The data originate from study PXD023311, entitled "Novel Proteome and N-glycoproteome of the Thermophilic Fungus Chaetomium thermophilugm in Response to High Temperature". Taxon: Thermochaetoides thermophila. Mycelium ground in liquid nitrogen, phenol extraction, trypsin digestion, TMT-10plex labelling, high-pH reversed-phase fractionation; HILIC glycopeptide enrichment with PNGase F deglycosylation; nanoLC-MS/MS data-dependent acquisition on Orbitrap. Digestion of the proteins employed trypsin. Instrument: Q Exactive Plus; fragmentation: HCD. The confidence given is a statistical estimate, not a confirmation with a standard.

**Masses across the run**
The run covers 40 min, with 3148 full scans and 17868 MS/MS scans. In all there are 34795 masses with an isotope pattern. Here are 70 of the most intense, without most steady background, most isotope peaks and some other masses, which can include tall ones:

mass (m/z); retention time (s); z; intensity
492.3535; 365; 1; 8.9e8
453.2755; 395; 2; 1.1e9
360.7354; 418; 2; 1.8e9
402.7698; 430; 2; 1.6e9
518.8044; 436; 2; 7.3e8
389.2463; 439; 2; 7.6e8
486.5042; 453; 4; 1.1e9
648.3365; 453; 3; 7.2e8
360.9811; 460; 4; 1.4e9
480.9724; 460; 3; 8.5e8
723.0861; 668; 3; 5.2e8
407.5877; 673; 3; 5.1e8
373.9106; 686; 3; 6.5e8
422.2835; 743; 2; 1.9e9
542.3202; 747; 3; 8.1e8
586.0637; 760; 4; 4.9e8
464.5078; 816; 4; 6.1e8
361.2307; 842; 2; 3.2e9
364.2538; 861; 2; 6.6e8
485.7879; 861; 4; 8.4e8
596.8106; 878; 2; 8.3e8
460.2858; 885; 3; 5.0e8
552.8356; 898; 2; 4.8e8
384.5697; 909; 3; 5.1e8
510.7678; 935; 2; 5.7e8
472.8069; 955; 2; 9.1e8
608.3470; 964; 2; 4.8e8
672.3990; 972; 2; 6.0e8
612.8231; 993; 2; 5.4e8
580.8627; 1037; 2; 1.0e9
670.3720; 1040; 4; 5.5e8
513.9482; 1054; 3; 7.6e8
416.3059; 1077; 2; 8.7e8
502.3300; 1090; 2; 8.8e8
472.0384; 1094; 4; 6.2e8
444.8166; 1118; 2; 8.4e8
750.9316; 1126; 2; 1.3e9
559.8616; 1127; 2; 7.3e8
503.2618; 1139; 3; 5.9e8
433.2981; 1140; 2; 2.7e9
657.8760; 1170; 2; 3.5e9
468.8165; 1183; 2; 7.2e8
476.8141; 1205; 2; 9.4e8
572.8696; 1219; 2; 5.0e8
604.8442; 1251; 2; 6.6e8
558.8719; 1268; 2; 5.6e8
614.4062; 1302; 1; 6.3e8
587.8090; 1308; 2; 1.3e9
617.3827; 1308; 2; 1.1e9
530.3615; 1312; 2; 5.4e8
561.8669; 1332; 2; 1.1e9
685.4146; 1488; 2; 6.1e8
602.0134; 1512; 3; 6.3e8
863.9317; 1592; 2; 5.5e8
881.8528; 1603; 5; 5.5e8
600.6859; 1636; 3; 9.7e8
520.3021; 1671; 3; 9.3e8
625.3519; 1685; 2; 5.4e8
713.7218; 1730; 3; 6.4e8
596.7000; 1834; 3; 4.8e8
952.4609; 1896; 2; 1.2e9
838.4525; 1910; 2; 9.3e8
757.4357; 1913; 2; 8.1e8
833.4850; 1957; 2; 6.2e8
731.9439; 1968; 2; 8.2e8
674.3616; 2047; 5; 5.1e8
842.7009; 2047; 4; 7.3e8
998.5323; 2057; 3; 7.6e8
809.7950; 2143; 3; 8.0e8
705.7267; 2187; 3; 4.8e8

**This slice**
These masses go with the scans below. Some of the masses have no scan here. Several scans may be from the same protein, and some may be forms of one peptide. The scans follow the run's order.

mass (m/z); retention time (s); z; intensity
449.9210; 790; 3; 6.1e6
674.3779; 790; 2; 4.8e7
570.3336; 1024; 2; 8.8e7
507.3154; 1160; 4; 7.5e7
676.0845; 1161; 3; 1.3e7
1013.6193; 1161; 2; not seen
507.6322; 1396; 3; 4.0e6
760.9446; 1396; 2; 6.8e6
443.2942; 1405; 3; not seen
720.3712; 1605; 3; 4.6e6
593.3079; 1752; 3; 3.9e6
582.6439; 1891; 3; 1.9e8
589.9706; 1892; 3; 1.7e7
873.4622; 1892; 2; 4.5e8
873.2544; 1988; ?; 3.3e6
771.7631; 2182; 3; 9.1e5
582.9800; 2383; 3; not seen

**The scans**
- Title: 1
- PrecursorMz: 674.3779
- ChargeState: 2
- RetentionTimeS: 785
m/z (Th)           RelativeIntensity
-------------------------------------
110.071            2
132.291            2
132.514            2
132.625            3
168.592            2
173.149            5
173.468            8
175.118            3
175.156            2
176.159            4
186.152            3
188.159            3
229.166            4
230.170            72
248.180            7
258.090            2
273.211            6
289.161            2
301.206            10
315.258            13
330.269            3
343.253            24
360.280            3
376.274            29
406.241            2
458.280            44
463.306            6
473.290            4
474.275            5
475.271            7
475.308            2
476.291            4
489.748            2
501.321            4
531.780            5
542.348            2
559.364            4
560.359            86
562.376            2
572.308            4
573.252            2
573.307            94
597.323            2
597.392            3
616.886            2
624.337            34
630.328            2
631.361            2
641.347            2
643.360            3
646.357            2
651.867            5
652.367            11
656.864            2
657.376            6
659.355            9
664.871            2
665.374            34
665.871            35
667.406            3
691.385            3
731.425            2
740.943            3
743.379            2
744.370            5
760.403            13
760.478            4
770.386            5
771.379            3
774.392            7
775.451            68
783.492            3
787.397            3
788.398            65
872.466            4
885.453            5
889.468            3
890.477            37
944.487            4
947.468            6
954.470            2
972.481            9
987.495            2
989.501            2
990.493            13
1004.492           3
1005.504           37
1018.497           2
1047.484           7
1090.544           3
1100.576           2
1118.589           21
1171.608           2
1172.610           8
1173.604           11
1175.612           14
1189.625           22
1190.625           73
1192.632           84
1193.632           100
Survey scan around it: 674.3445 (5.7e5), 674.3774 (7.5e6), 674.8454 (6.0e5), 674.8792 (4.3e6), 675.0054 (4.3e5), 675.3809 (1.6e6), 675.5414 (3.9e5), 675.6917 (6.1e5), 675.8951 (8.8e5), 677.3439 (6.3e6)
What each peak is:
| m/z | ion |
|---|---|
| 376.27 | y1 +K(tmt) |
| 463.31 | y2 +S |
| 560.36 | y3 +P |
| 775.45 | y5 +TN |
| 890.48 | y6 +D |
| 1005.50 | y7 +D |
| 343.25 | b1 +(tmt)-L |
| 458.28 | b2 +D |
| 573.31 | b3 +D |
| 788.40 | b5 +TN |
| 885.45 | b6 +P |
| 972.48 | b7 +S |
| 542.35 | y3-H2O |
| 657.38 | y4-NH3 |
| 872.47 | y6-H2O |
| 987.50 | y7-H2O |
| 770.39 | b5-H2O |
| 954.47 | b7-H2O |
| 315.26 | a1 |
| 760.40 | a5 |
| 944.49 | a7 |
| 665.37 | precursor-H2O(2+) |
| 665.87 | precursor-NH3(2+) |
| 230.17 | whole tag |
Matches: {"(tmt)-LDDTNPSK(tmt)": "99%"}
Source protein: glutamate--tRNA ligase (CTHT_0024950, G0S5P0, Chaetomium thermophilum)

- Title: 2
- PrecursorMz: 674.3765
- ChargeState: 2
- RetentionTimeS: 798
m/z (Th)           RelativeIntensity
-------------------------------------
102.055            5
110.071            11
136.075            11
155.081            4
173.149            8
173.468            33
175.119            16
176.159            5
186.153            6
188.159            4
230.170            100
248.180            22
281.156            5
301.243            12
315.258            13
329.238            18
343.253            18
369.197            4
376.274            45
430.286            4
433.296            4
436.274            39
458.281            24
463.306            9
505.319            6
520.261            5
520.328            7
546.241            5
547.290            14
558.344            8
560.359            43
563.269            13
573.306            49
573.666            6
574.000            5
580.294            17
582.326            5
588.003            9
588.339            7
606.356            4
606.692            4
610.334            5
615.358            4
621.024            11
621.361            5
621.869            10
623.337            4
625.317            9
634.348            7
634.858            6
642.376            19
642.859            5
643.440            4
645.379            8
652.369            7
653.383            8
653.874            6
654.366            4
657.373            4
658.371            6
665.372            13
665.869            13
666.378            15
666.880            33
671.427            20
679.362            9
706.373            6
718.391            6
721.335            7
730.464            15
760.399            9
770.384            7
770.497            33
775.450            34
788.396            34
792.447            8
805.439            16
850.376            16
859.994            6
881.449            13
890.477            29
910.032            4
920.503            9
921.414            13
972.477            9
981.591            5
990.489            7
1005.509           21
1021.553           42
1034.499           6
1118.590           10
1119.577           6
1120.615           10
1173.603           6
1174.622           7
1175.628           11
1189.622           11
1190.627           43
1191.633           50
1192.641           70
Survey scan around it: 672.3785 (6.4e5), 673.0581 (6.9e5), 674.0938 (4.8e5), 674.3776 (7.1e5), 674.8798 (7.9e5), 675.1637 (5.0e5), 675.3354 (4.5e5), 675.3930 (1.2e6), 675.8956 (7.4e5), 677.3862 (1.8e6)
Same precursor as scan 1 and at about the same time. Shared peaks include scan 1's b5, b7, y1, y2, y3, y5, y6 and y7.
What each peak is:
| m/z | ion |
|---|---|
| 376.27 | y1 +K(tmt) |
| 463.31 | y2 +S |
| 560.36 | y3 +P |
| 775.45 | y5 +TN |
| 890.48 | y6 +D |
| 1005.51 | y7 +D |
| 343.25 | b1 +(tmt)-L |
| 458.28 | b2 +D |
| 573.31 | b3 +D |
| 788.40 | b5 +TN |
| 972.48 | b7 +PS |
| 657.37 | y4-NH3 |
| 770.38 | b5-H2O |
| 315.26 | a1 |
| 430.29 | a2 |
| 760.40 | a5 |
| 665.37 | precursor-H2O(2+) |
| 665.87 | precursor-NH3(2+) |
| 230.17 | whole tag |
Matches: {"(tmt)-LDDTNPSK(tmt)": "99%"}
Source protein: glutamate--tRNA ligase (CTHT_0024950, G0S5P0, Chaetomium thermophilum)

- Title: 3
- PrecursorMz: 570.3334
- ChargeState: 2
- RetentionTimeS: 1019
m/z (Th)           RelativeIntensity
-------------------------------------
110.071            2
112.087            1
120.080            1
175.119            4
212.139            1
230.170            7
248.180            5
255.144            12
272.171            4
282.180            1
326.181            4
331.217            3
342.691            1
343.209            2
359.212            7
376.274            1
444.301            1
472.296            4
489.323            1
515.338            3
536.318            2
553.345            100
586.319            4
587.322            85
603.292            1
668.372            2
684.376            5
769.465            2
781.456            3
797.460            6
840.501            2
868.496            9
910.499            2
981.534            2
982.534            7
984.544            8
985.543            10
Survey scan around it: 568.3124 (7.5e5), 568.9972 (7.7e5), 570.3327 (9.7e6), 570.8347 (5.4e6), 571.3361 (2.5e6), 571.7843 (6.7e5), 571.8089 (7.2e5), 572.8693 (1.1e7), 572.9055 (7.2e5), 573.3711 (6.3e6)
What each peak is:
| m/z | ion |
|---|---|
| 175.12 | y1 +R |
| 272.17 | y2 +P |
| 343.21 | y3 +A |
| 553.35 | y5 +PI |
| 668.37 | y6 +D |
| 781.46 | y7 +I |
| 359.21 | b1 +(tmt)-E |
| 472.30 | b2 +I |
| 587.32 | b3 +D |
| 684.38 | b4 +P |
| 797.46 | b5 +I |
| 868.50 | b6 +A |
| 255.14 | y2-NH3 |
| 326.18 | y3-NH3 |
| 536.32 | y5-NH3 |
| 331.22 | a1 |
| 444.30 | a2 |
| 769.47 | a5 |
| 840.50 | a6 |
| 282.18 | internal PIA |
| 112.09 | Imm-R-NH3 |
| 230.17 | whole tag |
Matches: {"(tmt)-EIDPIAPR": "99%"}
Source protein: glutamate--tRNA ligase (CTHT_0024950, G0S5P0, Chaetomium thermophilum)

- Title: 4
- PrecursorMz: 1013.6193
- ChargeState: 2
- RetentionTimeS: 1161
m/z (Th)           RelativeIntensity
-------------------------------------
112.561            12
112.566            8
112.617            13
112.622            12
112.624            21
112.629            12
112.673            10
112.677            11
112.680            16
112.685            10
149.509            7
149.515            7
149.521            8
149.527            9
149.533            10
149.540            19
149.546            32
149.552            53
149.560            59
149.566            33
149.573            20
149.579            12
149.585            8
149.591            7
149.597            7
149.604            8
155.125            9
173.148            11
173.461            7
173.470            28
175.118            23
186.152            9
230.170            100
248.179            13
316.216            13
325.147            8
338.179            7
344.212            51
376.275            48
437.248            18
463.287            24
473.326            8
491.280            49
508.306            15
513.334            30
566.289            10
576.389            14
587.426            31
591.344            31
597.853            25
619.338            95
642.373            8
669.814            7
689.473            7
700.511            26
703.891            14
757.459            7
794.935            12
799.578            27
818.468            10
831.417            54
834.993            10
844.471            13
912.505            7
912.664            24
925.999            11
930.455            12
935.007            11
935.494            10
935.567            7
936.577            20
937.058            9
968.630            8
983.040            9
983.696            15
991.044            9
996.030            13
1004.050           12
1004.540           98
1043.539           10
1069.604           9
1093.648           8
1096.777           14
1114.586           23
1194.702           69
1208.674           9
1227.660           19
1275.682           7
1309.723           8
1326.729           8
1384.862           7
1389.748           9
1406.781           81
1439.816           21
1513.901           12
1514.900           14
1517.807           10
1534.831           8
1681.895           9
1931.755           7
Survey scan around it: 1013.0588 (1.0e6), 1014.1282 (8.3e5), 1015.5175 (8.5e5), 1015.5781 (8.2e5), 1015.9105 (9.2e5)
What each peak is:
| m/z | ion |
|---|---|
| 376.28 | y1 +K(tmt) |
| 513.33 | y2 +H |
| 642.37 | y3 +E |
| 930.46 | y5 +C(cam)Q |
| 1043.54 | y6 +L |
| 1114.59 | y7 +A |
| 1227.66 | y8 +I |
| 1326.73 | y9 +V |
| 1439.82 | y10 +L |
| 587.43 | b1 +(tmt)-K(tmt) |
| 700.51 | b2 +L |
| 799.58 | b3 +V |
| 912.66 | b4 +I |
| 983.70 | b5 +A |
| 1096.78 | b6 +L |
| 1384.86 | b8 +C(cam)Q |
| 1513.90 | b9 +E |
| 757.46 | b9(2+) |
| 1309.72 | y9-NH3 |
| 230.17 | whole tag |
| 1514.90 | b9 13C |
Matches: {"(tmt)-K(tmt)LVIALC(cam)QEHK(tmt)": "99%"}
Source protein: 40S ribosomal protein S12 (CTHT_0070080, G0SHH9, Chaetomium thermophilum)

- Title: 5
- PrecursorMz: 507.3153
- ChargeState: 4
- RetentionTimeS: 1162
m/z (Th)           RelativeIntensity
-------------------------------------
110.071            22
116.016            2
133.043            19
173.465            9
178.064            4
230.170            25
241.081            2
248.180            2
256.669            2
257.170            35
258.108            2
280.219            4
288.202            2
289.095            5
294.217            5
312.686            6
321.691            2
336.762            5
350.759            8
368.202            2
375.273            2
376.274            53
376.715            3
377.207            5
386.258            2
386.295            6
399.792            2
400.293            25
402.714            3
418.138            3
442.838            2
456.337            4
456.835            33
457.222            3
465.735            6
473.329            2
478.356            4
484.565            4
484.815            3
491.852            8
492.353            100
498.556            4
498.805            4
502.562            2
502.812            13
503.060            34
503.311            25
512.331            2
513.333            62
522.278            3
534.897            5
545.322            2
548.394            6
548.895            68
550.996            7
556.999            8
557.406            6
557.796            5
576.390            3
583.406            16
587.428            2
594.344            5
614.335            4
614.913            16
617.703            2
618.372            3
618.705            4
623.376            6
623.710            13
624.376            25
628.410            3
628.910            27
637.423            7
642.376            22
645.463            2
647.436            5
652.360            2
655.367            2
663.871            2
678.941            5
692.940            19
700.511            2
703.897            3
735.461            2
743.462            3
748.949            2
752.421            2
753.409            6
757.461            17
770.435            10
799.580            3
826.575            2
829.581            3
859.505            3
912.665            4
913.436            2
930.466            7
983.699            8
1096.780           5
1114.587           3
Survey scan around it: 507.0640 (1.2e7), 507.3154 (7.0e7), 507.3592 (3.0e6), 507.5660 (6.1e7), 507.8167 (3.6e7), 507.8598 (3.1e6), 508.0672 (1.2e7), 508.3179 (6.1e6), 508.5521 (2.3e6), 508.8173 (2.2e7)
The same neutral mass as scan 4, in a different charge state and at about the same time. Shared peaks include that scan's b5, b6, b9(2+), y1, y2, y3, y5 and y7.
What each peak is:
| m/z | ion |
|---|---|
| 376.27 | y1 +K(tmt) |
| 513.33 | y2 +H |
| 257.17 | y2(2+) |
| 642.38 | y3 +E |
| 321.69 | y3(2+) |
| 770.44 | y4 +Q |
| 930.47 | y5 +C(cam) |
| 465.74 | y5(2+) |
| 522.28 | y6(2+) +L |
| 1114.59 | y7 +A |
| 557.80 | y7(2+) |
| 614.34 | y8(2+) +I |
| 663.87 | y9(2+) +V |
| 587.43 | b1 +(tmt)-K(tmt) |
| 294.22 | b1(2+) |
| 700.51 | b2 +L |
| 350.76 | b2(2+) |
| 799.58 | b3 +V |
| 400.29 | b3(2+) |
| 912.67 | b4 +I |
| 456.84 | b4(2+) |
| 983.70 | b5 +A |
| 492.35 | b5(2+) |
| 1096.78 | b6 +L |
| 548.90 | b6(2+) |
| 628.91 | b7(2+) +C(cam) |
| 692.94 | b8(2+) +Q |
| 757.46 | b9(2+) +E |
| 551.00 | b10(3+) +H |
| 312.69 | y3-H2O(2+) |
| 752.42 | y4-H2O |
| 753.41 | y4-NH3 |
| 376.72 | y4-H2O(2+) |
| 377.21 | y4-NH3(2+) |
| 913.44 | y5-NH3 |
| 457.22 | y5-NH3(2+) |
| 748.95 | b9-NH3(2+) |
| 502.81 | precursor-H2O(4+) |
| 503.06 | precursor-NH3(4+) |
| 258.11 | internal QE |
| 289.10 | internal C(cam)Q |
| 418.14 | internal C(cam)QE |
| 110.07 | Imm-H |
| 133.04 | Imm-C(cam) |
| 230.17 | whole tag |
| 503.31 | precursor-NH3(4+) 13C |
Matches: {"(tmt)-K(tmt)LVIALC(cam)QEHK(tmt)": "99%"}
Source protein: 40S ribosomal protein S12 (CTHT_0070080, G0SHH9, Chaetomium thermophilum)

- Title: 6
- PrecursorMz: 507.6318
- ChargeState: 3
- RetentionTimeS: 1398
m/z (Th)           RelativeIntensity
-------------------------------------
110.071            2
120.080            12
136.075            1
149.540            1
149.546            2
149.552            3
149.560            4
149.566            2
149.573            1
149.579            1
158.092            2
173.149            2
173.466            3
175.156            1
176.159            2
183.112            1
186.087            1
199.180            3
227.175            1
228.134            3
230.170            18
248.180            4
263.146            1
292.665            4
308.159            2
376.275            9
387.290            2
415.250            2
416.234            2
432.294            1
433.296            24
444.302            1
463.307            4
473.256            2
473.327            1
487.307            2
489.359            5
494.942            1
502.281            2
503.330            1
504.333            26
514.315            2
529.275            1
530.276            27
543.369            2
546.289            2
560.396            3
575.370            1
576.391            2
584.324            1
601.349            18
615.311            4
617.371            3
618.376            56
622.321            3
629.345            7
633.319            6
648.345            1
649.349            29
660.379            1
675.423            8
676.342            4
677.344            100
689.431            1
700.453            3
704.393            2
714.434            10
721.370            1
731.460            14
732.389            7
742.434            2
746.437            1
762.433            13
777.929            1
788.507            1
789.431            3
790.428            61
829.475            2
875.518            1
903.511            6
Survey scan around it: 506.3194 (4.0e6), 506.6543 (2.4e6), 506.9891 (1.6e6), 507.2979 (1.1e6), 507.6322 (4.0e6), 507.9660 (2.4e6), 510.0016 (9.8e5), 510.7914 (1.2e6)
What each peak is:
| m/z | ion |
|---|---|
| 376.28 | y1 +K(tmt) |
| 489.36 | y2 +L |
| 560.40 | y3 +A |
| 675.42 | y4 +D |
| 788.51 | y5 +L |
| 415.25 | b2 +(tmt)-GQ |
| 546.29 | b3 +M |
| 633.32 | b4 +S |
| 732.39 | b5 +V |
| 543.37 | y3-NH3 |
| 615.31 | b4-H2O |
| 704.39 | a5 |
| 230.17 | whole tag |
Matches: {"(tmt)-GQMSVLDALK(tmt) with an M+1 precursor": "90%"}
Source protein: 40S ribosomal protein S12 (CTHT_0070080, G0SHH9, Chaetomium thermophilum)

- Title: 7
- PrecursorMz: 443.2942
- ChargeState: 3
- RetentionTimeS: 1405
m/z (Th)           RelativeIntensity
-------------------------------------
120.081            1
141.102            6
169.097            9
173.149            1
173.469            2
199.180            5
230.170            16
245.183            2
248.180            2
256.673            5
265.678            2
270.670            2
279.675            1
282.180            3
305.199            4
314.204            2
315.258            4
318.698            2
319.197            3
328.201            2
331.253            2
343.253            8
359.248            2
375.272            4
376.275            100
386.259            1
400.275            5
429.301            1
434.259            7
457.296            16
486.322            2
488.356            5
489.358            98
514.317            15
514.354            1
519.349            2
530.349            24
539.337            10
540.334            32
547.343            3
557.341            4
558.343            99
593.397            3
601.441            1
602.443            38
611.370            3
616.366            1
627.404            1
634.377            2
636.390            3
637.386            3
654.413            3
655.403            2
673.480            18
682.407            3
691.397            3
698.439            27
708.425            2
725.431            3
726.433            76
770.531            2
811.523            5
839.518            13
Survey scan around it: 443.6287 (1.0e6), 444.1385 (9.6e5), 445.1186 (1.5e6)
What each peak is:
| m/z | ion |
|---|---|
| 376.28 | y1 +K(tmt) |
| 489.36 | y2 +L |
| 245.18 | y2(2+) |
| 602.44 | y3 +L |
| 673.48 | y4 +A |
| 770.53 | y5 +P |
| 343.25 | b1 +(tmt)-I |
| 400.28 | b2 +G |
| 457.30 | b3 +G |
| 558.34 | b4 +T |
| 726.43 | b6 +PA |
| 839.52 | b7 +L |
| 359.25 | y1-NH3 |
| 540.33 | b4-H2O |
| 637.39 | b5-H2O |
| 708.43 | b6-H2O |
| 315.26 | a1 |
| 429.30 | a3 |
| 530.35 | a4 |
| 698.44 | a6 |
| 811.52 | a7 |
| 141.10 | internal PA-CO |
| 169.10 | internal PA |
| 282.18 | internal PAL |
| 230.17 | whole tag |
Matches: {"(tmt)-IGGTPALLK(tmt)": "99%"}
Source protein: dihydroxy-acid dehydratase (CTHT_0068400, G0SH22, Chaetomium thermophilum)

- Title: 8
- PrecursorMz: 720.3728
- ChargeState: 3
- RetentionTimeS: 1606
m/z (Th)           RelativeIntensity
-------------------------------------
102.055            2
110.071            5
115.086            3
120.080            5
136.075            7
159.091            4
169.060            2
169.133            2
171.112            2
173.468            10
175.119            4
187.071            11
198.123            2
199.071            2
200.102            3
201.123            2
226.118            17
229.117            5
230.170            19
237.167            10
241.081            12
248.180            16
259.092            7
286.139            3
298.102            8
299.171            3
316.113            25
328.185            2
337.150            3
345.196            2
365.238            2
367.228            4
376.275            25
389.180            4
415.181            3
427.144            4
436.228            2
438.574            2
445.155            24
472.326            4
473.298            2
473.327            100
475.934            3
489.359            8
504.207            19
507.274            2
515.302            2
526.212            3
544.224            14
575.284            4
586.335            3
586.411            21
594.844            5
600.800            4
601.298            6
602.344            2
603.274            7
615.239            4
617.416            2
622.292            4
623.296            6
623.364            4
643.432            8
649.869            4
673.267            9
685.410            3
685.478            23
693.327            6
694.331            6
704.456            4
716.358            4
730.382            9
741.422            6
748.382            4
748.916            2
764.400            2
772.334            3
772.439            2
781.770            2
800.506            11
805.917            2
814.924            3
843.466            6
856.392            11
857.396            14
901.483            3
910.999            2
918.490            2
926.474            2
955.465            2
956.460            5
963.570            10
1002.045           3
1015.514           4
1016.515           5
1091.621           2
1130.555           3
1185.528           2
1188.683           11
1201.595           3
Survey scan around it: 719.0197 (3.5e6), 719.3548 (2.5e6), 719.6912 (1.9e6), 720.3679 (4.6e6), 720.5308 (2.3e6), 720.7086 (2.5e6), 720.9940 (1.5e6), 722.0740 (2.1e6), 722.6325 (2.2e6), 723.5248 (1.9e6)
What each peak is:
| m/z | ion |
|---|---|
| 376.28 | y1 +K(tmt) |
| 473.33 | y2 +P |
| 237.17 | y2(2+) |
| 586.41 | y3 +L |
| 685.48 | y4 +V |
| 800.51 | y5 +D |
| 963.57 | y6 +Y |
| 1091.62 | y7 +Q |
| 1188.68 | y8 +P |
| 594.84 | y8(2+) |
| 259.09 | b2 +(ac)-SE |
| 316.11 | b3 +G |
| 445.16 | b4 +E |
| 544.22 | b5 +V |
| 673.27 | b6 +E |
| 772.33 | b7 +V |
| 586.34 | y8-NH3(2+) |
| 649.87 | y9-H2O(2+) |
| 241.08 | b2-H2O |
| 298.10 | b3-H2O |
| 427.14 | b4-H2O |
| 526.21 | b5-H2O |
| 102.06 | a1 |
| 169.06 | internal EG-H2O |
| 171.11 | internal VA |
| 187.07 | internal EG |
| 198.12 | internal QP-CO |
| 200.10 | internal AQ |
| 201.12 | internal EV-CO |
| 226.12 | internal QP |
| 229.12 | internal EV |
| 286.14 | internal GEV |
| 299.17 | internal VAQ |
| 328.19 | internal VEV |
| 389.18 | internal PQY |
| 415.18 | internal EGEV |
| 504.21 | internal PQYD |
| 603.27 | internal PQYDV |
| 716.36 | internal PQYDVL |
| 136.08 | Imm-Y |
| 230.17 | whole tag |
Matches: {"(ac)-SEGEVEVAQPQYDVLPK(tmt)": "99%"}
Source protein: 40S ribosomal protein s5-like protein (CTHT_0015350, G0S1Z0, Chaetomium thermophilum)
Probable co-eluting peptide: (tmt)-IEEELGDNAVYAGENFR (3+), giving y1 175.12, y3 436.23, y5 622.29, y6 693.33, b4 730.38, b5 843.47, y7 856.39, y8 955.47, b7 1015.51

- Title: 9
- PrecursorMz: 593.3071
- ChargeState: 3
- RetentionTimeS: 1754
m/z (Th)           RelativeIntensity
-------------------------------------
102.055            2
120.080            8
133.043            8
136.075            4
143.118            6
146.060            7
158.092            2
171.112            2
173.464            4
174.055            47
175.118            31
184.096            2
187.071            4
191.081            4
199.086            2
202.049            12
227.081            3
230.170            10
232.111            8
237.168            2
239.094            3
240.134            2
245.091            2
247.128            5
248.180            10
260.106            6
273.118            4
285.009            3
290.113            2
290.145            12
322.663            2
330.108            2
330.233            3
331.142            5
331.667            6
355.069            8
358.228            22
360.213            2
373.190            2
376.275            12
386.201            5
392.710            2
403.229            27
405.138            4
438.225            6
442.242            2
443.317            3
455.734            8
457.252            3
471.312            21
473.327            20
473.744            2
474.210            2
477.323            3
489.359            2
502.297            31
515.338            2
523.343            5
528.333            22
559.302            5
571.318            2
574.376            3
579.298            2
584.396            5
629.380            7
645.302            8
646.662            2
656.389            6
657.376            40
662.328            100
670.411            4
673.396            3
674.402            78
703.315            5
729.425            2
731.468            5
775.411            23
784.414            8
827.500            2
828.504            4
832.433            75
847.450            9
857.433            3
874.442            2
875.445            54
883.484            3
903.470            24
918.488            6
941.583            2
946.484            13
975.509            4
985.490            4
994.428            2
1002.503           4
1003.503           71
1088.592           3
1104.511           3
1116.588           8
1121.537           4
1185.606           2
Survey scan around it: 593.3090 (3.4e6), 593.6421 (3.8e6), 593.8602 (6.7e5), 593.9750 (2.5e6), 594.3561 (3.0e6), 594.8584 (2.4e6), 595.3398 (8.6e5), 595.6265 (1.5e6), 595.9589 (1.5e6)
What each peak is:
| m/z | ion |
|---|---|
| 175.12 | y1 +R |
| 290.15 | y2 +D |
| 403.23 | y3 +L |
| 502.30 | y4 +V |
| 662.33 | y5 +C(cam) |
| 331.67 | y5(2+) |
| 775.41 | y6 +L |
| 832.43 | y7 +G |
| 903.47 | y8 +A |
| 1121.54 | y9 +W(diox) |
| 358.23 | b1 +(tmt)-Q |
| 471.31 | b2 +L |
| 528.33 | b3 +G |
| 657.38 | b4 +E |
| 875.45 | b5 +W(diox) |
| 946.48 | b6 +A |
| 1003.50 | b7 +G |
| 1116.59 | b8 +L |
| 158.09 | y1-NH3 |
| 273.12 | y2-NH3 |
| 386.20 | y3-NH3 |
| 645.30 | y5-NH3 |
| 322.66 | y5-H2O(2+) |
| 1104.51 | y9-NH3 |
| 857.43 | b5-H2O |
| 985.49 | b7-H2O |
| 330.23 | a1 |
| 443.32 | a2 |
| 629.38 | a4 |
| 847.45 | a5 |
| 918.49 | a6 |
| 975.51 | a7 |
| 1088.59 | a8 |
| 143.12 | internal LG-CO |
| 171.11 | internal LG |
| 187.07 | internal GE |
| 232.11 | internal C(cam)V-CO |
| 260.11 | internal C(cam)V |
| 290.11 | internal W(diox)A |
| 331.14 | internal GLC(cam) |
| 373.19 | internal LC(cam)V |
| 405.14 | internal GEW(diox) |
| 102.06 | Imm-E |
| 133.04 | Imm-C(cam) |
| 230.17 | whole tag |
Matches: {"(tmt)-QLGEW(diox)AGLC(cam)VLDR": "90%"}
Source protein: 40S ribosomal protein S12 (CTHT_0070080, G0SHH9, Chaetomium thermophilum)

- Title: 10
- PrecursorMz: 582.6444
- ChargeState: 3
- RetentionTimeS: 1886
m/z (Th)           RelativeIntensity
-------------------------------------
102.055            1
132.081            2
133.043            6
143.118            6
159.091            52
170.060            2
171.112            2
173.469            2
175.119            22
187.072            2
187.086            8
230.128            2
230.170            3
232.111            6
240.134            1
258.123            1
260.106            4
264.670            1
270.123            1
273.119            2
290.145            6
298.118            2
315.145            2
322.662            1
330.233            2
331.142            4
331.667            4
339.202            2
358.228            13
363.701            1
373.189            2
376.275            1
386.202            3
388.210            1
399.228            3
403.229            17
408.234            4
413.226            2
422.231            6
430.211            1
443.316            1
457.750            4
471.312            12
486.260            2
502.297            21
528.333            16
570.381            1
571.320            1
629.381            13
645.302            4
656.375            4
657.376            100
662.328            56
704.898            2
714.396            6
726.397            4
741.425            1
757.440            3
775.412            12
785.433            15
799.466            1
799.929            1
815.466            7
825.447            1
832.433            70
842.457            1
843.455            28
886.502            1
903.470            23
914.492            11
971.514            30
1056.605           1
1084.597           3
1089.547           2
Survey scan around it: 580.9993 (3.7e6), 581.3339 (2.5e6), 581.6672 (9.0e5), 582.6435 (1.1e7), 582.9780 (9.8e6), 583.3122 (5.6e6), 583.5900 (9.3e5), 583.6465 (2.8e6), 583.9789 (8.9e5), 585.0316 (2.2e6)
Against scan 9, this peptide measures about 31.99 Da lighter. The peaks in common include that scan's y2, y3, y4, y5, y5(2+), y6, y7 and y8. Moved by the same mass: scan 9's b5 to 843.46, b6 to 914.49, b7 to 971.51, b8 to 1084.60, y9 to 1089.55.
What each peak is:
| m/z | ion |
|---|---|
| 175.12 | y1 +R |
| 290.15 | y2 +D |
| 403.23 | y3 +L |
| 502.30 | y4 +V |
| 662.33 | y5 +C(cam) |
| 331.67 | y5(2+) |
| 775.41 | y6 +L |
| 388.21 | y6(2+) |
| 832.43 | y7 +G |
| 903.47 | y8 +A |
| 1089.55 | y9 +W |
| 358.23 | b1 +(tmt)-Q |
| 471.31 | b2 +L |
| 528.33 | b3 +G |
| 657.38 | b4 +E |
| 843.46 | b5 +W |
| 914.49 | b6 +A |
| 971.51 | b7 +G |
| 1084.60 | b8 +L |
| 273.12 | y2-NH3 |
| 386.20 | y3-NH3 |
| 645.30 | y5-NH3 |
| 322.66 | y5-H2O(2+) |
| 825.45 | b5-H2O |
| 330.23 | a1 |
| 443.32 | a2 |
| 629.38 | a4 |
| 886.50 | a6 |
| 1056.61 | a8 |
| 143.12 | internal LG-CO |
| 171.11 | internal LG |
| 187.07 | internal GE |
| 230.13 | internal WA-CO |
| 232.11 | internal C(cam)V-CO |
| 258.12 | internal WA |
| 260.11 | internal C(cam)V |
| 315.15 | internal WAG |
| 331.14 | internal GLC(cam) |
| 373.19 | internal LC(cam)V |
| 430.21 | internal GLC(cam)V |
| 102.06 | Imm-E |
| 133.04 | Imm-C(cam) |
| 159.09 | Imm-W |
| 230.17 | whole tag |
Matches: {"(tmt)-QLGEWAGLC(cam)VLDR": "99%"}
Source protein: 40S ribosomal protein S12 (CTHT_0070080, G0SHH9, Chaetomium thermophilum)

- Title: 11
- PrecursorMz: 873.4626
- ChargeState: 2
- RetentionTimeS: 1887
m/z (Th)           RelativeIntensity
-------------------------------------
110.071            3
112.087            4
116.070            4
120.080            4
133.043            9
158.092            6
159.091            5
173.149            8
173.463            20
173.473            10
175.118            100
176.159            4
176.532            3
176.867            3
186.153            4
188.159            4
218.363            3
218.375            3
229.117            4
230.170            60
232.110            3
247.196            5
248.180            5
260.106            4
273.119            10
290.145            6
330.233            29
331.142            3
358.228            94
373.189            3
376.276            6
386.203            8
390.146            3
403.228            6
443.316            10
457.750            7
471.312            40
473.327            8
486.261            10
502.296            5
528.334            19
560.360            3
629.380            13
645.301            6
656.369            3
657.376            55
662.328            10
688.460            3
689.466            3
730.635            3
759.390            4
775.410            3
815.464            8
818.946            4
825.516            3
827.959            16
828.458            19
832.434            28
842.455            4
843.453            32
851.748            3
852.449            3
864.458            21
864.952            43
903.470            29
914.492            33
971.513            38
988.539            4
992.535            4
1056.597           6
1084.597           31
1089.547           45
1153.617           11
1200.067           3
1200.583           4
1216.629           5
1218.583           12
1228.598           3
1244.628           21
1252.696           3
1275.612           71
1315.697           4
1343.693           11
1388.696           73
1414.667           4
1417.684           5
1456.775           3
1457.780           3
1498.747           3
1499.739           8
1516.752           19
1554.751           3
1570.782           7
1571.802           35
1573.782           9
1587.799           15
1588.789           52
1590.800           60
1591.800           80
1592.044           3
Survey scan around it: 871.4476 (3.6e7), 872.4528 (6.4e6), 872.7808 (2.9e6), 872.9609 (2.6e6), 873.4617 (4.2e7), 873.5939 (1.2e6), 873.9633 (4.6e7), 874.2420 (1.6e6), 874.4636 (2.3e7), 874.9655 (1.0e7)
The same neutral mass as scan 10, in a different charge state and at about the same time. Shared peaks include that scan's y2, y3, y4, y5, y6, y7, y8 and y9.
What each peak is:
| m/z | ion |
|---|---|
| 175.12 | y1 +R |
| 290.15 | y2 +D |
| 403.23 | y3 +L |
| 502.30 | y4 +V |
| 662.33 | y5 +C(cam) |
| 775.41 | y6 +L |
| 832.43 | y7 +G |
| 903.47 | y8 +A |
| 1089.55 | y9 +W |
| 1218.58 | y10 +E |
| 1275.61 | y11 +G |
| 1388.70 | y12 +L |
| 358.23 | b1 +(tmt)-Q |
| 471.31 | b2 +L |
| 528.33 | b3 +G |
| 657.38 | b4 +E |
| 843.45 | b5 +W |
| 914.49 | b6 +A |
| 971.51 | b7 +G |
| 1084.60 | b8 +L |
| 1244.63 | b9 +C(cam) |
| 1343.69 | b10 +V |
| 1456.78 | b11 +L |
| 1571.80 | b12 +D |
| 158.09 | y1-NH3 |
| 273.12 | y2-NH3 |
| 386.20 | y3-NH3 |
| 645.30 | y5-NH3 |
| 1200.58 | y10-H2O |
| 330.23 | a1 |
| 443.32 | a2 |
| 629.38 | a4 |
| 815.46 | a5 |
| 1056.60 | a8 |
| 1216.63 | a9 |
| 1315.70 | a10 |
| 864.46 | precursor-H2O(2+) |
| 864.95 | precursor-NH3(2+) |
| 229.12 | internal LD |
| 232.11 | internal C(cam)V-CO |
| 260.11 | internal C(cam)V |
| 331.14 | internal GLC(cam) |
| 373.19 | internal LC(cam)V |
| 112.09 | Imm-R-NH3 |
| 133.04 | Imm-C(cam) |
| 159.09 | Imm-W |
| 230.17 | whole tag |
| 1457.78 | b11 13C |
Matches: {"(tmt)-QLGEWAGLC(cam)VLDR": "99%"}
Source protein: 40S ribosomal protein S12 (CTHT_0070080, G0SHH9, Chaetomium thermophilum)

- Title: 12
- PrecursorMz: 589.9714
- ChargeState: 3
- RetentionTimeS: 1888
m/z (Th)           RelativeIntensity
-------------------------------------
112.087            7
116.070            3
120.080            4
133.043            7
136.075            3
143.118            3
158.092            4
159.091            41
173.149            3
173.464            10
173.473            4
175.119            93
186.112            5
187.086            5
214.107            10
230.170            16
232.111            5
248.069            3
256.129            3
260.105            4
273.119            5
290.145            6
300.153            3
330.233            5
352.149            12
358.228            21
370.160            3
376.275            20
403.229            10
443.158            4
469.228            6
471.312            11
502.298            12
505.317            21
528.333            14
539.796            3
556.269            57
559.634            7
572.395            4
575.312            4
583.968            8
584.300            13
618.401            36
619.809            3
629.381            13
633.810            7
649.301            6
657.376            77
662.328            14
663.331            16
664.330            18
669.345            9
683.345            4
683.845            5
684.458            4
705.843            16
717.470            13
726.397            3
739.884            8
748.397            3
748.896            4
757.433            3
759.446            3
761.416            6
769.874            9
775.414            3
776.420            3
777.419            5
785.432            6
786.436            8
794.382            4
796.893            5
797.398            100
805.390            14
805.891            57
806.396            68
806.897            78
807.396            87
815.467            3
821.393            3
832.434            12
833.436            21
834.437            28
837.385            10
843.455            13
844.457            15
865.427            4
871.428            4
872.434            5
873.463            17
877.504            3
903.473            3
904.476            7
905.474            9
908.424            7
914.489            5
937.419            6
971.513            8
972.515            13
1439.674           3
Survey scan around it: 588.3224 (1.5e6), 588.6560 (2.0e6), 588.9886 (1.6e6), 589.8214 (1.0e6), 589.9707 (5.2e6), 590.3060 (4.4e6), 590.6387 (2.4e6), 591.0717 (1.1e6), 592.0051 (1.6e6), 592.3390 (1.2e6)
What each peak is: no assignments
Matches: not identified

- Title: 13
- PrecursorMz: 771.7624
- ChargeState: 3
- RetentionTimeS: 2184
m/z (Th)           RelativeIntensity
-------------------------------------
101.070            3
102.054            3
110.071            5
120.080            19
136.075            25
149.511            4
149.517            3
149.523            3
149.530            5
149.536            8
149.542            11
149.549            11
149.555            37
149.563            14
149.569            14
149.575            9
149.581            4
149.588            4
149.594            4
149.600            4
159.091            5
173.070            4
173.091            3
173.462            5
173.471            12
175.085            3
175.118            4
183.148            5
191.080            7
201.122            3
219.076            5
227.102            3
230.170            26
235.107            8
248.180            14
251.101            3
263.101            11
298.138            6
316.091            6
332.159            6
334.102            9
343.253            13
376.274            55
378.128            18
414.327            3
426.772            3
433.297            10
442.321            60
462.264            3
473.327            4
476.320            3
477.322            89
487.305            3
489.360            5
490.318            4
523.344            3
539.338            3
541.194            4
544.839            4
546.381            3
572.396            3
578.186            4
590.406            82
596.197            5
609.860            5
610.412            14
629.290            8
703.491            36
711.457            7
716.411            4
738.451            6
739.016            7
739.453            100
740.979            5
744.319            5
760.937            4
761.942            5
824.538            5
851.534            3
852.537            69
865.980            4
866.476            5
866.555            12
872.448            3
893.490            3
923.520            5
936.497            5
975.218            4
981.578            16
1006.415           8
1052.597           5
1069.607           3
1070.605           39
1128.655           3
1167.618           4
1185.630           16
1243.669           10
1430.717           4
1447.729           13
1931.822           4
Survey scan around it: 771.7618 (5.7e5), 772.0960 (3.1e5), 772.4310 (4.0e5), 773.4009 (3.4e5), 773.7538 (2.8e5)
What each peak is:
| m/z | ion |
|---|---|
| 376.27 | y1 +K(tmt) |
| 477.32 | y2 +T |
| 590.41 | y3 +I |
| 703.49 | y4 +L |
| 866.56 | y5 +Y |
| 981.58 | y6 +D |
| 1128.66 | y7 +F |
| 1243.67 | y8 +D |
| 343.25 | b1 +(tmt)-L |
| 442.32 | b2 +V |
| 610.41 | b4 +PA |
| 739.45 | b5 +E |
| 852.54 | b6 +L |
| 1070.61 | b7 +W(diox) |
| 1185.63 | b8 +D |
| 1447.73 | b10 +FD |
| 572.40 | y3-H2O |
| 1052.60 | b7-H2O |
| 1167.62 | b8-H2O |
| 414.33 | a2 |
| 711.46 | a5 |
| 824.54 | a6 |
| 235.11 | internal DF-CO |
| 263.10 | internal DF |
| 298.14 | internal PAE |
| 332.16 | internal LW(diox) |
| 334.10 | internal W(diox)D |
| 378.13 | internal DFD |
| 541.19 | internal DFDY |
| 596.20 | internal W(diox)DFD |
| 629.29 | internal PAELW(diox) |
| 744.32 | internal PAELW(diox)D |
| 102.05 | Imm-E |
| 120.08 | Imm-F |
| 136.08 | Imm-Y |
| 159.09 | Imm-W |
| 230.17 | whole tag |
Matches: {"(tmt)-LVPAELW(diox)DFDYLITK(tmt)": "90%"}
Source protein: glutamate--tRNA ligase (CTHT_0024950, G0S5P0, Chaetomium thermophilum)

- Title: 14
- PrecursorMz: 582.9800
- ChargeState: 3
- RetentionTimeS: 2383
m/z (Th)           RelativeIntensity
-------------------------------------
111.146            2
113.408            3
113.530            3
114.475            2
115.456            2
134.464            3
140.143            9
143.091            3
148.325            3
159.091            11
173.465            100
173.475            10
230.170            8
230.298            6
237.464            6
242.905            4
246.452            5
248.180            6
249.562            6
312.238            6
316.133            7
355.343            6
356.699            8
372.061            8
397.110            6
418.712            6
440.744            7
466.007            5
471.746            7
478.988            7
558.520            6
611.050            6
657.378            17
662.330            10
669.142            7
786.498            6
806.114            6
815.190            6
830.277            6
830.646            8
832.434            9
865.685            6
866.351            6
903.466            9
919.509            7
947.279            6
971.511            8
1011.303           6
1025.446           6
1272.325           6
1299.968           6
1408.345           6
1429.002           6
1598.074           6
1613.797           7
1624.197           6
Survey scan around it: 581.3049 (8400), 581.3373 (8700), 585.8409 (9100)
What each peak is:
| m/z | ion |
|---|---|
| 662.33 | y5 |
| 832.43 | y7 +GL |
| 903.47 | y8 +A |
| 657.38 | b4 |
| 971.51 | b7 +WAG |
| 159.09 | Imm-W |
| 230.17 | whole tag |
Matches: {"(tmt)-QLGEWAGLC(cam)VLDR with an M+1 precursor": "70%"}
Source protein: 40S ribosomal protein S12 (CTHT_0070080, G0SHH9, Chaetomium thermophilum), if the peptide is right

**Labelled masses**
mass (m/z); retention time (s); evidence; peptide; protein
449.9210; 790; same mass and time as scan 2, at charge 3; (tmt)-LDDTNPSK(tmt); glutamate--tRNA ligase (G0S5P0)
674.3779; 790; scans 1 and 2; (tmt)-LDDTNPSK(tmt); glutamate--tRNA ligase (G0S5P0)
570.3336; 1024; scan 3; (tmt)-EIDPIAPR; glutamate--tRNA ligase (G0S5P0)
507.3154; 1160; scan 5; (tmt)-K(tmt)LVIALC(cam)QEHK(tmt); 40S ribosomal protein S12 (G0SHH9)
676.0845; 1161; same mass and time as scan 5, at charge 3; (tmt)-K(tmt)LVIALC(cam)QEHK(tmt); 40S ribosomal protein S12 (G0SHH9)
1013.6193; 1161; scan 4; (tmt)-K(tmt)LVIALC(cam)QEHK(tmt); 40S ribosomal protein S12 (G0SHH9)
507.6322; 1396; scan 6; (tmt)-GQMSVLDALK(tmt) with an M+1 precursor; 40S ribosomal protein S12 (G0SHH9)
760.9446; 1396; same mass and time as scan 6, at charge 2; (tmt)-GQMSVLDALK(tmt) with an M+1 precursor; 40S ribosomal protein S12 (G0SHH9)
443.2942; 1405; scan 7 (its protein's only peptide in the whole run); (tmt)-IGGTPALLK(tmt); dihydroxy-acid dehydratase (G0SH22) (rests on one peptide)
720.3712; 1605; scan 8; (ac)-SEGEVEVAQPQYDVLPK(tmt); 40S ribosomal protein s5-like protein (G0S1Z0)
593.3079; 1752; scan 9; (tmt)-QLGEW(diox)AGLC(cam)VLDR; 40S ribosomal protein S12 (G0SHH9)
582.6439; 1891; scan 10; (tmt)-QLGEWAGLC(cam)VLDR; 40S ribosomal protein S12 (G0SHH9)
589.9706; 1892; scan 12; unlabelled; -
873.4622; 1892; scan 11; (tmt)-QLGEWAGLC(cam)VLDR; 40S ribosomal protein S12 (G0SHH9)
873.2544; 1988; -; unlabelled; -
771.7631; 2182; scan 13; (tmt)-LVPAELW(diox)DFDYLITK(tmt); glutamate--tRNA ligase (G0S5P0)
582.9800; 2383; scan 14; (tmt)-QLGEWAGLC(cam)VLDR with an M+1 precursor (uncertain); 40S ribosomal protein S12 (G0SHH9), if the peptide is right

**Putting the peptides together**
- Scans 1, 2, 3 and 13: 3 peptides of glutamate--tRNA ligase (CTHT_0024950, G0S5P0, Chaetomium thermophilum). These scans cover residues 160-167, 424-431 and 543-557 of its 637 residues.
- Scans 4, 5, 6, 9, 10 and 11: 3 peptides of 40S ribosomal protein S12 (CTHT_0070080, G0SHH9, Chaetomium thermophilum). These scans cover residues 22-31, 75-85 and 96-108 of its 144 residues. Scan 14 may belong here too.